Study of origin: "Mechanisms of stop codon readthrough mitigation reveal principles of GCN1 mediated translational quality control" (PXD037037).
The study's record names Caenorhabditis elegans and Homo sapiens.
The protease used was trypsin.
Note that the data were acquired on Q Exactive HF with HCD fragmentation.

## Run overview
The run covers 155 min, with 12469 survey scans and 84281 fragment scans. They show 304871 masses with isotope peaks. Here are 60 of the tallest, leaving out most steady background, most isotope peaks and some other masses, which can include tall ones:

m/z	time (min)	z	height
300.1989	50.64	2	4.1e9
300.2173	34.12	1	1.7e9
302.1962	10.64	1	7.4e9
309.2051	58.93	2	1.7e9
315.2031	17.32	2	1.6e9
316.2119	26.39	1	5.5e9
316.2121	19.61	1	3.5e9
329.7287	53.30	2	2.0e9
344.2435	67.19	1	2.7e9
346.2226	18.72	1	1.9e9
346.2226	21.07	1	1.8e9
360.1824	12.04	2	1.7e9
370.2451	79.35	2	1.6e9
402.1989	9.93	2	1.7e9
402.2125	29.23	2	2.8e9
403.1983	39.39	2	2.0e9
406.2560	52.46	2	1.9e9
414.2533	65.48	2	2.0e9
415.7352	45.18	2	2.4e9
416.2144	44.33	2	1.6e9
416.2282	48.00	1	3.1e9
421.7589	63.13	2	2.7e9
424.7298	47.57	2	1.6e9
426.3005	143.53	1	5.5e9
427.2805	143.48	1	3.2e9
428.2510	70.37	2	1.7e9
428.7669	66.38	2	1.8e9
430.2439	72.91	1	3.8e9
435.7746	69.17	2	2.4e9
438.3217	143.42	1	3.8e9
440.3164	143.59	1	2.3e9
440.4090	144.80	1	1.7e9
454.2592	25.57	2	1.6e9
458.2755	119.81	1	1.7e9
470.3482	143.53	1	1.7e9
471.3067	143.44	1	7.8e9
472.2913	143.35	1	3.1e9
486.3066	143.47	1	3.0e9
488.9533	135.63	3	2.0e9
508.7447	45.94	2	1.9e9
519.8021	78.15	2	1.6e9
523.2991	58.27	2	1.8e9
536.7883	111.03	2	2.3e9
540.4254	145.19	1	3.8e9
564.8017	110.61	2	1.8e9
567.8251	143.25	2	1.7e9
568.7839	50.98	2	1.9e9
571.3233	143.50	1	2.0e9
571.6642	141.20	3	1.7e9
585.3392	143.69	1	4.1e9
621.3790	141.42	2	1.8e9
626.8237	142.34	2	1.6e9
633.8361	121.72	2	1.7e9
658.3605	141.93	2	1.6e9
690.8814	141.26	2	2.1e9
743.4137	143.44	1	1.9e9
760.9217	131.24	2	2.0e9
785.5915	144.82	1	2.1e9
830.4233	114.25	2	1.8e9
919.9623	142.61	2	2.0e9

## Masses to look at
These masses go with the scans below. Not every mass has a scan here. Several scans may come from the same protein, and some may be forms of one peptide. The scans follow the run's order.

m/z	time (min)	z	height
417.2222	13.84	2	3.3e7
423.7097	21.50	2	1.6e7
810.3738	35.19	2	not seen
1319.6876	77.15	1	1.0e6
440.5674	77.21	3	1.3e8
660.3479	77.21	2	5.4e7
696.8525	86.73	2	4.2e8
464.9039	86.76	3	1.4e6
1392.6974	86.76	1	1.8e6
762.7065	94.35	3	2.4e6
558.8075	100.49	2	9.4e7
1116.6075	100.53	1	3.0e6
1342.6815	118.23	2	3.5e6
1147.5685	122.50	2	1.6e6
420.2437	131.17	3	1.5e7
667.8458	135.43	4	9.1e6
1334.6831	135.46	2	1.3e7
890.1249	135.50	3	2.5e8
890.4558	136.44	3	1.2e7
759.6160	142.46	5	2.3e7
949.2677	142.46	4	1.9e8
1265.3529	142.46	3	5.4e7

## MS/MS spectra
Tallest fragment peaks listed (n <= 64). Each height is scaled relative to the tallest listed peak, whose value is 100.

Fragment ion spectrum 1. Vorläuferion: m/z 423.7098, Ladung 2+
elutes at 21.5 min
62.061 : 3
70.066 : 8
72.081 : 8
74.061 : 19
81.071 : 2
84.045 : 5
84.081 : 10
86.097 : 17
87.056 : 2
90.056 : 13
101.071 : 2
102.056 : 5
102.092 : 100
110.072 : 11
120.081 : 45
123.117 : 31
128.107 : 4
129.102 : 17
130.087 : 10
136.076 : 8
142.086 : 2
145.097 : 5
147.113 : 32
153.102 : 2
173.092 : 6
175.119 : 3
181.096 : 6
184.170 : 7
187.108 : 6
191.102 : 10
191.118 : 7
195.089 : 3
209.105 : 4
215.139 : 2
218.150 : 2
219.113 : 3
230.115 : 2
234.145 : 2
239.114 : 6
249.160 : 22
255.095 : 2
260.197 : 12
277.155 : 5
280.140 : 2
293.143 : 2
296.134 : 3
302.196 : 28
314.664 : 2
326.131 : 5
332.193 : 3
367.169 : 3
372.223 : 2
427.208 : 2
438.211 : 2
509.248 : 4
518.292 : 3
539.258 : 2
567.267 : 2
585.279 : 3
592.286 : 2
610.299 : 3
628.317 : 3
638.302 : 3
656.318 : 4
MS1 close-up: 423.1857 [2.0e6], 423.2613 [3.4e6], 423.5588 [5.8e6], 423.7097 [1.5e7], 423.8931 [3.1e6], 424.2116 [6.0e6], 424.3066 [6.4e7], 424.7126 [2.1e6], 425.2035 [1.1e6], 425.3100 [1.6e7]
Matches:
  FAAHTGATA	65%
Source protein: Small ribosomal subunit protein uS2 (rps-0, P46769), if the peptide is right
Matched peaks: {"74.061": "imm T", "90.056": "y1", "110.072": "imm H", "120.081": "imm F", "173.092": "y2-H2O", "191.102": "y2", "191.118": "a2", "219.113": "b2", "230.115": "internal TGA", "280.140": "internal AAH", "293.143": "b6 2+", "296.134": "internal HTG", "427.208": "b4", "539.258": "y6-H2O", "567.267": "b6-H2O", "585.279": "b6", "610.299": "y7-H2O", "628.317": "y7", "638.302": "b7-H2O", "656.318": "b7"}

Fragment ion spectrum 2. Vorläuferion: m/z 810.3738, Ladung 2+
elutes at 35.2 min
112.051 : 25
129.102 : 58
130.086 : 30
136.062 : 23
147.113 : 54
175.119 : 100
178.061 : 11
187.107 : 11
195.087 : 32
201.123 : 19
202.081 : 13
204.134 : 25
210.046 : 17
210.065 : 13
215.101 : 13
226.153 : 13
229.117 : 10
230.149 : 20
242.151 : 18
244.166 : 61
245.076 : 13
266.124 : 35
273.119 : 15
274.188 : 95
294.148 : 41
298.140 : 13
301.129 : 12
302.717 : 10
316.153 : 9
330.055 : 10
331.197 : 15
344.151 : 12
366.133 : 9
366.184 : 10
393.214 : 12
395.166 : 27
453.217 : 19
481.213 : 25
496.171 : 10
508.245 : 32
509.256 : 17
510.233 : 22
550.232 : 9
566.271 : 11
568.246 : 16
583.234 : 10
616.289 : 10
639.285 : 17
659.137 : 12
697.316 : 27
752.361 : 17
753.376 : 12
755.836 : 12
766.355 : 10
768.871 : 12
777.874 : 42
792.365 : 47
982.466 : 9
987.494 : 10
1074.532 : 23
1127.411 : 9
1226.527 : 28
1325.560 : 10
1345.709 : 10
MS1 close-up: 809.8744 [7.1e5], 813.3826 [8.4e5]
Matches:
  SGGAAHSALTEEDVM(ox)K selected as M+1	99%
Source protein: Small ribosomal subunit protein uS2 (rps-0, P46769)
Matched peaks: {"129.102": "y1-H2O", "130.086": "y1-NH3", "147.113": "y1", "202.081": "b3", "230.149": "y2-CH4SO", "273.119": "b4", "294.148": "y2", "344.151": "b5", "393.214": "y3", "453.217": "a6", "481.213": "b6", "508.245": "y4", "550.232": "b7-H2O", "568.246": "b7", "639.285": "b8", "752.361": "b9", "766.355": "y15 2+", "777.874": "precursor-CH4SO 2+", "982.466": "b11", "987.494": "y9-CH4SO", "1074.532": "y10-CH4SO", "1226.527": "b13"}

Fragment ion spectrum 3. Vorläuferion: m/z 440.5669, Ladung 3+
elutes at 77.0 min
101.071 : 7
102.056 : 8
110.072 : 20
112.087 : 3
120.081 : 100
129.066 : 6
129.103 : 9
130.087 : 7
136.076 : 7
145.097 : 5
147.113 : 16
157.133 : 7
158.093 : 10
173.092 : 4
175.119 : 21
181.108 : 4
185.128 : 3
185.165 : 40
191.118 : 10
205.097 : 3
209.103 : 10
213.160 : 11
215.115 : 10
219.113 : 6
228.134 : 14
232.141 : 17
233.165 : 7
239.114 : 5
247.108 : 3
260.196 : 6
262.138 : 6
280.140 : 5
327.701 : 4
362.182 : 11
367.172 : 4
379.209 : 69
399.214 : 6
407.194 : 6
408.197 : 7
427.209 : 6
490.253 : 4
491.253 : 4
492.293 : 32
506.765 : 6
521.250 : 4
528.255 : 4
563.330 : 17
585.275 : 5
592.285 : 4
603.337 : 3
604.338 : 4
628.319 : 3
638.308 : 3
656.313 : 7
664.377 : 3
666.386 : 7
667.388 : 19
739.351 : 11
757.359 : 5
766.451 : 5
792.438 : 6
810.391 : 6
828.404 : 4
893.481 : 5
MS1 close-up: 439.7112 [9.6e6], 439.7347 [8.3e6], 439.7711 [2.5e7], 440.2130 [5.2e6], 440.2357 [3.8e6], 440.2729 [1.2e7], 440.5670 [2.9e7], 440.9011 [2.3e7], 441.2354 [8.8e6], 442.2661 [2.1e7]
Matches:
  FAAHTGATAIFGR	99%
Source protein: Small ribosomal subunit protein uS2 (rps-0, P46769)
Matched peaks: {"101.071": "internal GA-CO", "110.072": "imm H", "112.087": "imm R-NH3", "120.081": "imm F", "129.066": "internal GA", "145.097": "internal AT-CO", "157.133": "internal AI-CO", "158.093": "y1-NH3", "173.092": "internal AT", "175.119": "y1", "181.108": "internal AH-CO", "185.128": "internal AI", "191.118": "a2", "205.097": "internal FG", "209.103": "internal AH", "215.115": "y2-NH3", "219.113": "b2", "232.141": "y2", "239.114": "internal HT", "280.140": "internal AAH", "362.182": "y3-NH3", "367.172": "internal AHTG", "379.209": "y3", "399.214": "a4", "427.209": "b4", "492.293": "y4", "506.765": "y10-H2O 2+", "528.255": "b5", "563.330": "y5", "585.275": "b6", "628.319": "a7", "638.308": "b7-H2O", "656.313": "b7", "664.377": "y6", "739.351": "b8-H2O", "757.359": "b8", "792.438": "y8", "810.391": "b9-H2O", "828.404": "b9", "893.481": "y9"}

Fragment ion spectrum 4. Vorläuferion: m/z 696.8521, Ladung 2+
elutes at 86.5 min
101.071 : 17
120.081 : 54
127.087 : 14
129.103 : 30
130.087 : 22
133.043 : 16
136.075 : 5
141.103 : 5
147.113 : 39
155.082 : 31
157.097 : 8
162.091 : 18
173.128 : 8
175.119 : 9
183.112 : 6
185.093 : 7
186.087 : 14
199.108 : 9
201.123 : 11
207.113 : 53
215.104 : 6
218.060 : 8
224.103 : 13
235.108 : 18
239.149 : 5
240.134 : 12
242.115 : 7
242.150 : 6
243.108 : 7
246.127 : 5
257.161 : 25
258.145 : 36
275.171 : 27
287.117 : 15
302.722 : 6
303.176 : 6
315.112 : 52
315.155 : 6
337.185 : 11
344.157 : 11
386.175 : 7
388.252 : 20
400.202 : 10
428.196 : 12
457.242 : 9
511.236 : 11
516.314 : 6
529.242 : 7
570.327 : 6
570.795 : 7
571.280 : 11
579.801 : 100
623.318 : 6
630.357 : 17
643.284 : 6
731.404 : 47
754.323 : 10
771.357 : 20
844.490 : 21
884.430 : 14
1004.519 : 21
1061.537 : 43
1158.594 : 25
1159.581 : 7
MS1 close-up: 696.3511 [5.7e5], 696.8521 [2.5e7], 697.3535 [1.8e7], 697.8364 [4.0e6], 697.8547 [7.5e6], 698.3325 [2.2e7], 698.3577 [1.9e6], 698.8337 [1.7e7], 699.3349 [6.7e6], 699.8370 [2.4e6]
Matches:
  FSPGC(cam)LTNQIQK	99%
Source protein: Small ribosomal subunit protein uS2 (rps-0, P46769)
Matched peaks: {"101.071": "imm Q", "120.081": "imm F", "127.087": "internal PG-CO", "129.103": "y1-H2O", "130.087": "y1-NH3", "133.043": "imm C(cam)", "147.113": "y1", "155.082": "internal PG", "157.097": "internal SP-CO", "185.093": "internal SP", "207.113": "a2", "218.060": "internal GC(cam)", "224.103": "internal SPG-H2O", "235.108": "b2", "242.115": "internal SPG", "242.150": "internal QI", "243.108": "internal NQ", "257.161": "y2-H2O", "258.145": "y2-NH3", "275.171": "y2", "315.112": "internal PGC(cam)", "344.157": "internal TNQ", "388.252": "y3", "428.196": "internal PGC(cam)L", "457.242": "internal LTNQ", "516.314": "y4", "529.242": "internal PGC(cam)LT", "570.795": "y10-H2O 2+", "579.801": "y10 2+", "623.318": "y11 2+", "630.357": "y5", "643.284": "internal PGC(cam)LTN", "731.404": "y6", "844.490": "y7", "1004.519": "y8", "1061.537": "y9", "1158.594": "y10"}

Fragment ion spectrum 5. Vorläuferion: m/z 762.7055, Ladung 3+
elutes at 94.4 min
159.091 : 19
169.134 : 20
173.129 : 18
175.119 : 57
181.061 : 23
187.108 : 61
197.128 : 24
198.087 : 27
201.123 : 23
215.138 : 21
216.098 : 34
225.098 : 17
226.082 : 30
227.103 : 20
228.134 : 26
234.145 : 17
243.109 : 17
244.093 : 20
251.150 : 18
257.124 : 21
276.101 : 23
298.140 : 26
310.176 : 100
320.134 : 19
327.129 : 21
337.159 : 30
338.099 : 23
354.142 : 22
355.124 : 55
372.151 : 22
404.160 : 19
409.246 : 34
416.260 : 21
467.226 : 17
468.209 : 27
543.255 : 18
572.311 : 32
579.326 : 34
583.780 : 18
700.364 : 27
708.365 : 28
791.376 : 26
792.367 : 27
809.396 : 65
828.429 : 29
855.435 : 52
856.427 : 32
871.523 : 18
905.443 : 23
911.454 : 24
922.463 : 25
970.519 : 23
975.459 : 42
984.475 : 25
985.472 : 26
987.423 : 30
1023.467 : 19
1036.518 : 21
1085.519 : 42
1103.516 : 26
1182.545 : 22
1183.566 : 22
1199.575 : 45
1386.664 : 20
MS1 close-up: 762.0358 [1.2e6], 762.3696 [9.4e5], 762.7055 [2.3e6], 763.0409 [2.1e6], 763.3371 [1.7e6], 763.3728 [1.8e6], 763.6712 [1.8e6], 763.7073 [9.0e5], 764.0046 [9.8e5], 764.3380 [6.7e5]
Matches:
  QAHLGSTNLNFQM(ox)QQYVYK	99%
Source protein: Small ribosomal subunit protein uS2 (rps-0, P46769)
Matched peaks: {"310.176": "y2", "320.134": "b3-NH3", "337.159": "b3", "404.160": "internal QM(ox)Q", "409.246": "y3", "572.311": "y4", "583.780": "b11-NH3 2+", "700.364": "y5", "791.376": "b8-H2O", "792.367": "b8-NH3", "809.396": "b8", "828.429": "y6", "905.443": "b9-NH3", "922.463": "b9", "975.459": "y7", "1036.518": "b10", "1103.516": "y8", "1183.566": "b11"}

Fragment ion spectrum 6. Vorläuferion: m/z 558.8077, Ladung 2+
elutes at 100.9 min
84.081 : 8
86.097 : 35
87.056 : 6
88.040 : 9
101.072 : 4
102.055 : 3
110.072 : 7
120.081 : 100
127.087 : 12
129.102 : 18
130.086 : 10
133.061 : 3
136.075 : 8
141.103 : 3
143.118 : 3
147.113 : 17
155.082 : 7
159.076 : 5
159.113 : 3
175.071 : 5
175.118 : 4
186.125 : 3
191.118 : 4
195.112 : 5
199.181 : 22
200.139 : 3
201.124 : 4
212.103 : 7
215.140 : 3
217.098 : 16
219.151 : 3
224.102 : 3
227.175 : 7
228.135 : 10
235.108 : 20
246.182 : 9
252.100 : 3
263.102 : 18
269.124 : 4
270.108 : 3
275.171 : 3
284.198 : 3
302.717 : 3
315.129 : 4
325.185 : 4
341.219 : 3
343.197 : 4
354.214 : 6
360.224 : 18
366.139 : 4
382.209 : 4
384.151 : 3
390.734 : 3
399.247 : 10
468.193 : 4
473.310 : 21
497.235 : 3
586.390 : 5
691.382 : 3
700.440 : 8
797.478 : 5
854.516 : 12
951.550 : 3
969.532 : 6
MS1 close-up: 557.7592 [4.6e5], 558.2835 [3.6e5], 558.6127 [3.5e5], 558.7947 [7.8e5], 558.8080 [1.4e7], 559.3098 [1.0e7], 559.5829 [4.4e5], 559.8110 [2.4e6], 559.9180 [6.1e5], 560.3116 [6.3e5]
Matches:
  FDGPNIINVK	99%
Source protein: Small ribosomal subunit protein uS2 (rps-0, P46769)
Matched peaks: {"84.081": "imm K-NH3", "86.097": "imm L/I", "87.056": "imm N", "88.040": "imm D", "120.081": "imm F", "127.087": "internal GP-CO", "129.102": "y1-H2O", "130.086": "y1-NH3", "147.113": "y1", "155.082": "internal GP", "199.181": "internal II-CO", "200.139": "internal NI-CO", "212.103": "internal PN", "227.175": "internal II", "228.135": "internal NI", "235.108": "a2", "246.182": "y2", "263.102": "b2", "269.124": "internal GPN", "270.108": "internal DGP", "325.185": "internal PNI", "341.219": "internal NII", "343.197": "y3-NH3", "360.224": "y3", "382.209": "internal GPNI", "384.151": "internal DGPN", "390.734": "y7-NH3 2+", "399.247": "y7 2+", "473.310": "y4", "586.390": "y5", "700.440": "y6", "797.478": "y7", "854.516": "y8", "969.532": "y9"}

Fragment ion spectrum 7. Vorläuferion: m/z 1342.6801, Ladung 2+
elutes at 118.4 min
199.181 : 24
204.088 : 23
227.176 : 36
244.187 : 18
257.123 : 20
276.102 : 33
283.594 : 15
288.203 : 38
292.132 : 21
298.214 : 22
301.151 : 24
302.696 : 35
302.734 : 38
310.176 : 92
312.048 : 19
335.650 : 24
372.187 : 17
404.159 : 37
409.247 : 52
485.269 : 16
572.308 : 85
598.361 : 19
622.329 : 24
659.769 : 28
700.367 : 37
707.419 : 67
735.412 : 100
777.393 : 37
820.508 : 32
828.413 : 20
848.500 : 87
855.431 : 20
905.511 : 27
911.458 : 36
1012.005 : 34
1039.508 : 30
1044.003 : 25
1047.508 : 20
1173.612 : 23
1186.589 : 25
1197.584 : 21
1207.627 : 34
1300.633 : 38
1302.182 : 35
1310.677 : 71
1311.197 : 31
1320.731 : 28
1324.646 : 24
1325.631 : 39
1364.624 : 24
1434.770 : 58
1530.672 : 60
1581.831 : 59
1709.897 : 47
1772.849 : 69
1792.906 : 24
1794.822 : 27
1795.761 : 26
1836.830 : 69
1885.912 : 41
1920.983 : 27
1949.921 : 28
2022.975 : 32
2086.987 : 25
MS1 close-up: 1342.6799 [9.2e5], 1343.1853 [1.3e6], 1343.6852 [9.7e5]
Against scan 5, the neutral mass is about 398.25 Da heavier. Recurring here: that scan's y2, y3, y4, y5 and y6. Shifted by that mass: that scan's b3 to 735.412 (b7 here), b8 to 1207.627 (b12 here), b9 to 1320.731 (b13 here), b10 to 1434.770 (b14 here), b11 to 1581.831 (b15 here).
Matches:
  LLATQAHLGSTNLNFQM(ox)QQYVYK	99%
Source protein: Small ribosomal subunit protein uS2 (rps-0, P46769)
Matched peaks: {"199.181": "a2", "227.176": "b2", "257.123": "internal QQ", "276.102": "internal QM(ox)", "298.214": "b3", "301.151": "internal ATQ", "310.176": "y2", "372.187": "internal ATQA", "404.159": "internal QM(ox)Q", "409.247": "y3", "572.308": "y4", "598.361": "b6", "700.367": "y5", "707.419": "a7", "735.412": "b7", "820.508": "a8", "828.413": "y6", "848.500": "b8", "905.511": "b9", "911.458": "y7-CH4SO", "1012.005": "y17-CH4SO 2+", "1044.003": "y17 2+", "1186.589": "y9-CH4SO", "1207.627": "b12", "1300.633": "y10-CH4SO", "1310.677": "precursor-CH4SO 2+", "1320.731": "b13", "1364.624": "y10", "1434.770": "b14", "1581.831": "b15", "1709.897": "b16", "1772.849": "y15-CH4SO", "1836.830": "y15", "1920.983": "b18-CH4SO", "1949.921": "y16", "2086.987": "y17"}

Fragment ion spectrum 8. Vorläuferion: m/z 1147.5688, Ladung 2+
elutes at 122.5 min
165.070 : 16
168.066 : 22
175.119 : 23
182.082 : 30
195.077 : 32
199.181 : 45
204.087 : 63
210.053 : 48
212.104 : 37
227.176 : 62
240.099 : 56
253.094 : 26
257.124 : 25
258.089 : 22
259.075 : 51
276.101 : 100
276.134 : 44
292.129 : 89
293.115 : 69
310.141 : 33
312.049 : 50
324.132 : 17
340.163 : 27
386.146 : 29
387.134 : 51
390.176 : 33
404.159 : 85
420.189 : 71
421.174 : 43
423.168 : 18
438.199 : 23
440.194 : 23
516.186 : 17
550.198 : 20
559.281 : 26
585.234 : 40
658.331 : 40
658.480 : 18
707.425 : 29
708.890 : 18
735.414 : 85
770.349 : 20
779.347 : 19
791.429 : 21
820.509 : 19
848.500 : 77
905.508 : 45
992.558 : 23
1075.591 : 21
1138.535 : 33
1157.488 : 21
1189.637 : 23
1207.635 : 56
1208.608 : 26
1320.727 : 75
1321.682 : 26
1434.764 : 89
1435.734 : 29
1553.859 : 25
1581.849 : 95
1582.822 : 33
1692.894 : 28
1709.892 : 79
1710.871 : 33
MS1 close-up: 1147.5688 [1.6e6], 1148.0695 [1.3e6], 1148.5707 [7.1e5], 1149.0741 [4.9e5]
Relative to scan 7, this peptide measures about 390.22 Da lighter. Shared peaks include scan 7's b2, b7, b8, b12, b13, b14, b15 and b16. Shifted by that mass: scan 7's y4 to 182.082 (y1 here), y5 to 310.141 (y2 here), y6 to 438.199 (y3 here).
Matches:
  LLATQAHLGSTNLNFQM(ox)QQY	99%
Source protein: Small ribosomal subunit protein uS2 (rps-0, P46769)
Matched peaks: {"182.082": "y1", "199.181": "a2", "227.176": "b2", "257.124": "internal QQ", "276.101": "internal QM(ox)", "276.134": "internal FQ", "292.129": "y2-H2O", "293.115": "y2-NH3", "310.141": "y2", "390.176": "internal NFQ", "404.159": "internal QM(ox)Q", "420.189": "y3-H2O", "421.174": "y3-NH3", "423.168": "internal FQM(ox)", "438.199": "y3", "585.234": "y4", "707.425": "a7", "708.890": "b14-H2O 2+", "735.414": "b7", "791.429": "b15 2+", "820.509": "a8", "848.500": "b8", "992.558": "b10", "1075.591": "b11-H2O", "1189.637": "b12-H2O", "1207.635": "b12", "1320.727": "b13", "1434.764": "b14", "1581.849": "b15", "1692.894": "b16-NH3", "1709.892": "b16"}

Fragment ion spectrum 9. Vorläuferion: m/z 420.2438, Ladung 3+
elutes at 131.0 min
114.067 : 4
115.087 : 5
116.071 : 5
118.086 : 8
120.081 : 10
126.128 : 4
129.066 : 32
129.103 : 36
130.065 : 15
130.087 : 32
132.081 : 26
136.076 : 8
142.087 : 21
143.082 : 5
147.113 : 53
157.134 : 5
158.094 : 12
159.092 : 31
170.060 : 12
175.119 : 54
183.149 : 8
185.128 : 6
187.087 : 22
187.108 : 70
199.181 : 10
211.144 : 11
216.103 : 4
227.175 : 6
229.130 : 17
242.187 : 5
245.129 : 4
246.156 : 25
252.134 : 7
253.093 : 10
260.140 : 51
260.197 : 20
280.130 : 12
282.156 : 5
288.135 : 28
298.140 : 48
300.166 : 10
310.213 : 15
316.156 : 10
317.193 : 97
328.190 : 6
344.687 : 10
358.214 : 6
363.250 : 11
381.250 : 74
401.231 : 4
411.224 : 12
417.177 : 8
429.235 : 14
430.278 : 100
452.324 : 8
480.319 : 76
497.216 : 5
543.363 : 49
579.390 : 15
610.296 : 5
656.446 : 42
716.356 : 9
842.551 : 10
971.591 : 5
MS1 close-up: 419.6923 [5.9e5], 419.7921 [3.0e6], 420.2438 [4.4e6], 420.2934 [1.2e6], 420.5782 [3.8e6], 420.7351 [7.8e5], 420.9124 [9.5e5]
Matches:
  TWEK(cm)LLLAAR	75%
Source protein: Small ribosomal subunit protein uS2 (rps-0, P46769) (or a close relative), if the peptide is right
Matched peaks: {"115.087": "internal AA-CO", "143.082": "internal AA", "157.134": "internal LA-CO", "158.094": "y1-NH3", "159.092": "imm W", "175.119": "y1", "185.128": "internal LA", "199.181": "internal LL-CO", "227.175": "internal LL", "229.130": "y2-NH3", "246.156": "y2", "260.140": "a2", "288.135": "b2", "300.166": "y3-NH3", "317.193": "y3", "411.224": "internal EK(cm)L-H2O", "417.177": "b3", "429.235": "internal EK(cm)L", "430.278": "y4", "543.363": "y5", "656.446": "y6", "716.356": "b5", "842.551": "y7", "971.591": "y8"}

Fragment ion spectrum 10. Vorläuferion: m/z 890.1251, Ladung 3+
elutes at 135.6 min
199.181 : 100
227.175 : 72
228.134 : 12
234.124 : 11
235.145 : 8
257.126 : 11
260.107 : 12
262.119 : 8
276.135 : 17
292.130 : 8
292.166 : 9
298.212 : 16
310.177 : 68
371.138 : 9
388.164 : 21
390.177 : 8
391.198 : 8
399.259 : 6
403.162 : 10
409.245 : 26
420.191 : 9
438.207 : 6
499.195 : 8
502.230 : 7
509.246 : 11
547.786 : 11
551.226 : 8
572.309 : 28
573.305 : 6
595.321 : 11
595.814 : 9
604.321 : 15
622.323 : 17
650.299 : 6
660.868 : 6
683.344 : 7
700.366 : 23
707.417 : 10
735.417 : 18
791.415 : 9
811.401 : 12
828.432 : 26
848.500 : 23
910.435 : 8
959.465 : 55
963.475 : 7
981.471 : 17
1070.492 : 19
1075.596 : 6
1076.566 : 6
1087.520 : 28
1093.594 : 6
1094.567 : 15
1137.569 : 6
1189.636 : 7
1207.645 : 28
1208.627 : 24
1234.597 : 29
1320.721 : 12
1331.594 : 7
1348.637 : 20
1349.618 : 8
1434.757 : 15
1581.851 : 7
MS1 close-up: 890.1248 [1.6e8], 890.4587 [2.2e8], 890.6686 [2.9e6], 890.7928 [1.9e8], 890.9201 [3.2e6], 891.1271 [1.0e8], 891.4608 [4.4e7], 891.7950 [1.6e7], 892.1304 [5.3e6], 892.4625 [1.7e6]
Relative to scan 7, this peptide measures about 15.99 Da lighter. The peaks in common include that scan's b13, b14, b15, y2, y3, y4, y5 and y6. Moved by the same mass: that scan's y10 to 1348.637.
Matches:
  LLATQAHLGSTNLNFQMQQYVYK	99%
Source protein: Small ribosomal subunit protein uS2 (rps-0, P46769)
Matched peaks: {"199.181": "a2", "227.175": "b2", "228.134": "internal NL", "234.124": "internal NF-CO", "257.126": "internal QQ", "260.107": "internal QM", "262.119": "internal NF", "276.135": "internal FQ", "292.130": "internal QY", "292.166": "y2-H2O", "298.212": "b3", "310.177": "y2", "388.164": "internal QMQ", "390.177": "internal NFQ", "391.198": "internal QYV", "399.259": "b4", "409.245": "y3", "420.191": "internal QQY", "438.207": "internal TQAH", "551.226": "internal MQQY", "572.309": "y4", "595.321": "b12-H2O 2+", "595.814": "b12-NH3 2+", "604.321": "b12 2+", "660.868": "b13 2+", "683.344": "y5-NH3", "700.366": "y5", "707.417": "a7", "735.417": "b7", "791.415": "b15 2+", "811.401": "y6-NH3", "828.432": "y6", "848.500": "b8", "959.465": "y7", "1070.492": "y8-NH3", "1075.596": "b11-H2O", "1076.566": "b11-NH3", "1087.520": "y8", "1093.594": "b11", "1189.636": "b12-H2O", "1207.645": "b12", "1234.597": "y9", "1320.721": "b13", "1331.594": "y10-NH3", "1348.637": "y10", "1434.757": "b14", "1581.851": "b15"}

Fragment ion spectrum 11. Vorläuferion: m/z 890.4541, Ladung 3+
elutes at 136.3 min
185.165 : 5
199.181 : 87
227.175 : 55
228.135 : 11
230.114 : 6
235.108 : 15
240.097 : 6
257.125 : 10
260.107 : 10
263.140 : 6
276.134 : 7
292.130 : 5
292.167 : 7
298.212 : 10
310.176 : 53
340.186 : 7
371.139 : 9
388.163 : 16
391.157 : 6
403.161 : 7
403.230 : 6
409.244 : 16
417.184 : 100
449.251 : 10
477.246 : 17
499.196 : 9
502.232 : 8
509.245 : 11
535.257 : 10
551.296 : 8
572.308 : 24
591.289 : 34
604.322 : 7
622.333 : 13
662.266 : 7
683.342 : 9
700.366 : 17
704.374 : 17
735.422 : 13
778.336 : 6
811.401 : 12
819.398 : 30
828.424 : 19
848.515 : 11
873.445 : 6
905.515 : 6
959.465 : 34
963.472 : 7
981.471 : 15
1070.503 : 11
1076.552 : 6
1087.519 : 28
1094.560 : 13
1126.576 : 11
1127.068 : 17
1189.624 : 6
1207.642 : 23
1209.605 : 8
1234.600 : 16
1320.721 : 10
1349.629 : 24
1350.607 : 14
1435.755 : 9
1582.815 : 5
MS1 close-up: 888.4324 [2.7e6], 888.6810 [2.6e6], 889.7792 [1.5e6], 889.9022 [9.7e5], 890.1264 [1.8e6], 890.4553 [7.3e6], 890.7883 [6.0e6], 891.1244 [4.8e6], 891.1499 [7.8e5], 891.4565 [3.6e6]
Compared with scan 10, this peptide measures about 0.99 Da heavier. Recurring here: that scan's y2, y3, y4, y5, y6, y7, y8 and y9. Moved by the same mass: scan 10's b14 to 1435.755, b15 to 1582.815, y10 to 1349.629.
Matches:
  LLATQAHLGSTNLN(deam)FQMQQYVYK	99%
Source protein: Small ribosomal subunit protein uS2 (rps-0, P46769)
Matched peaks: {"199.181": "a2", "227.175": "b2", "228.135": "internal NL", "230.114": "internal TQ", "257.125": "internal QQ", "260.107": "internal QM", "263.140": "internal YV", "276.134": "internal FQ", "292.130": "internal QY", "292.167": "y2-H2O", "298.212": "b3", "310.176": "y2", "388.163": "internal QMQ", "409.244": "y3", "572.308": "y4", "604.322": "b12 2+", "683.342": "y5-NH3", "700.366": "y5", "735.422": "b7", "811.401": "y6-NH3", "828.424": "y6", "905.515": "b9", "959.465": "y7", "1070.503": "y8-NH3", "1087.519": "y8", "1189.624": "b12-H2O", "1207.642": "b12", "1234.600": "y9", "1320.721": "b13", "1349.629": "y10", "1435.755": "b14", "1582.815": "b15"}

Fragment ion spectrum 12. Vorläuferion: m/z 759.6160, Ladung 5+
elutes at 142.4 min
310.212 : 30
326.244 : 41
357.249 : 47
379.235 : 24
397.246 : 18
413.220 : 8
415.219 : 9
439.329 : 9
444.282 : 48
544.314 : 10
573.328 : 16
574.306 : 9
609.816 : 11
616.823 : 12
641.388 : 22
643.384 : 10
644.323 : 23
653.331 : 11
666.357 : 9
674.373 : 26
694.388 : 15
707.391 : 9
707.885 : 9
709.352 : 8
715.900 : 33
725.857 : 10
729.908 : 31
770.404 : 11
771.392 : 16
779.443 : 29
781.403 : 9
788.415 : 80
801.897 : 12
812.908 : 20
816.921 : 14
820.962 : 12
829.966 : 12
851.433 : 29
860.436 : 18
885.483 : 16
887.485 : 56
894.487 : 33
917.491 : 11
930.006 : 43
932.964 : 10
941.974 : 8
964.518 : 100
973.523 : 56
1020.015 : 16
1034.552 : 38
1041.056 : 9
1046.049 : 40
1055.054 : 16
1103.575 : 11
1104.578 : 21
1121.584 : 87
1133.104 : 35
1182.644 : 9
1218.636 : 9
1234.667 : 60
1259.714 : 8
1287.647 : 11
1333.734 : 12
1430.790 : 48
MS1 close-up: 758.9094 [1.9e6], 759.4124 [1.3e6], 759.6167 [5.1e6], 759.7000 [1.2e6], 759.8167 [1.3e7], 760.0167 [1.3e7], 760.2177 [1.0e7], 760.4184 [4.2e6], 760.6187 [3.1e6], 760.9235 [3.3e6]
Matches:
  LLVISDPRIDHQAVTEASYVGVPVISFVNTESPLK	99%
Source protein: Small ribosomal subunit protein uS2 (rps-0, P46769)
Matched peaks: {"310.212": "internal PVI", "326.244": "b3", "357.249": "y3", "397.246": "internal PVIS", "415.219": "internal VISD", "439.329": "b4", "444.282": "y4", "544.314": "internal PVISF", "573.328": "y5", "641.388": "b6", "643.384": "internal PVISFV", "674.373": "y6", "694.388": "b12 2+", "707.391": "y13-NH3 2+", "715.900": "y13 2+", "729.908": "b13 2+", "770.404": "y7-H2O", "771.392": "y7-NH3", "779.443": "b14 2+", "788.415": "y7", "820.962": "b15-H2O 2+", "829.966": "b15 2+", "885.483": "b16-H2O 2+", "887.485": "y8", "894.487": "b16 2+", "930.006": "b17 2+", "964.518": "b18-H2O 2+", "973.523": "b18 2+", "1034.552": "y9", "1046.049": "b19-H2O 2+", "1055.054": "b19 2+", "1103.575": "y10-H2O", "1121.584": "y10", "1133.104": "b21 2+", "1182.644": "b22 2+", "1234.667": "y11", "1259.714": "b11", "1333.734": "y12", "1430.790": "y13"}

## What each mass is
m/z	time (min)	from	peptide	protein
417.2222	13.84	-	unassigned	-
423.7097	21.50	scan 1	FAAHTGATA (uncertain)	rps-0, if the peptide is right
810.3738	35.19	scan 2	SGGAAHSALTEEDVM(ox)K selected as M+1	rps-0
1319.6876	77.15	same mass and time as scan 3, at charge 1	FAAHTGATAIFGR	rps-0
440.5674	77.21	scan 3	FAAHTGATAIFGR	rps-0
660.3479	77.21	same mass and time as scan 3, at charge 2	FAAHTGATAIFGR	rps-0
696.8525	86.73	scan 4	FSPGC(cam)LTNQIQK	rps-0
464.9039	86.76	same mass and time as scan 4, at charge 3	FSPGC(cam)LTNQIQK	rps-0
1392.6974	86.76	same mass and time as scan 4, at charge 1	FSPGC(cam)LTNQIQK	rps-0
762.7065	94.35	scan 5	QAHLGSTNLNFQM(ox)QQYVYK	rps-0
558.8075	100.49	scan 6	FDGPNIINVK	rps-0
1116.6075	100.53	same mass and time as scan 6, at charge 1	FDGPNIINVK	rps-0
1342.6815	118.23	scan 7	LLATQAHLGSTNLNFQM(ox)QQYVYK	rps-0
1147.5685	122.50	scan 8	LLATQAHLGSTNLNFQM(ox)QQY	rps-0
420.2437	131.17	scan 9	TWEK(cm)LLLAAR (uncertain)	rps-0 (or a close relative), if the peptide is right
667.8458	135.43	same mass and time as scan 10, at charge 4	LLATQAHLGSTNLNFQMQQYVYK	rps-0
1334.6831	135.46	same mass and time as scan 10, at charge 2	LLATQAHLGSTNLNFQMQQYVYK	rps-0
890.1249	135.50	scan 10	LLATQAHLGSTNLNFQMQQYVYK	rps-0
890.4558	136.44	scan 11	LLATQAHLGSTNLN(deam)FQMQQYVYK	rps-0
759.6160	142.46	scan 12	LLVISDPRIDHQAVTEASYVGVPVISFVNTESPLK	rps-0
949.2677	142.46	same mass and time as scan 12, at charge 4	LLVISDPRIDHQAVTEASYVGVPVISFVNTESPLK	rps-0
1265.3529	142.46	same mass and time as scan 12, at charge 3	LLVISDPRIDHQAVTEASYVGVPVISFVNTESPLK	rps-0

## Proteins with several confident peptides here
- Scans 2, 3, 4, 5, 6, 7, 8, 10, 11 and 12: 8 peptides of Small ribosomal subunit protein uS2 (rps-0, P46769). These scans cover residues 2-40, 43-52, 90-114 and 121-155 of its 276 residues. Scans 1 and 9 may belong here too.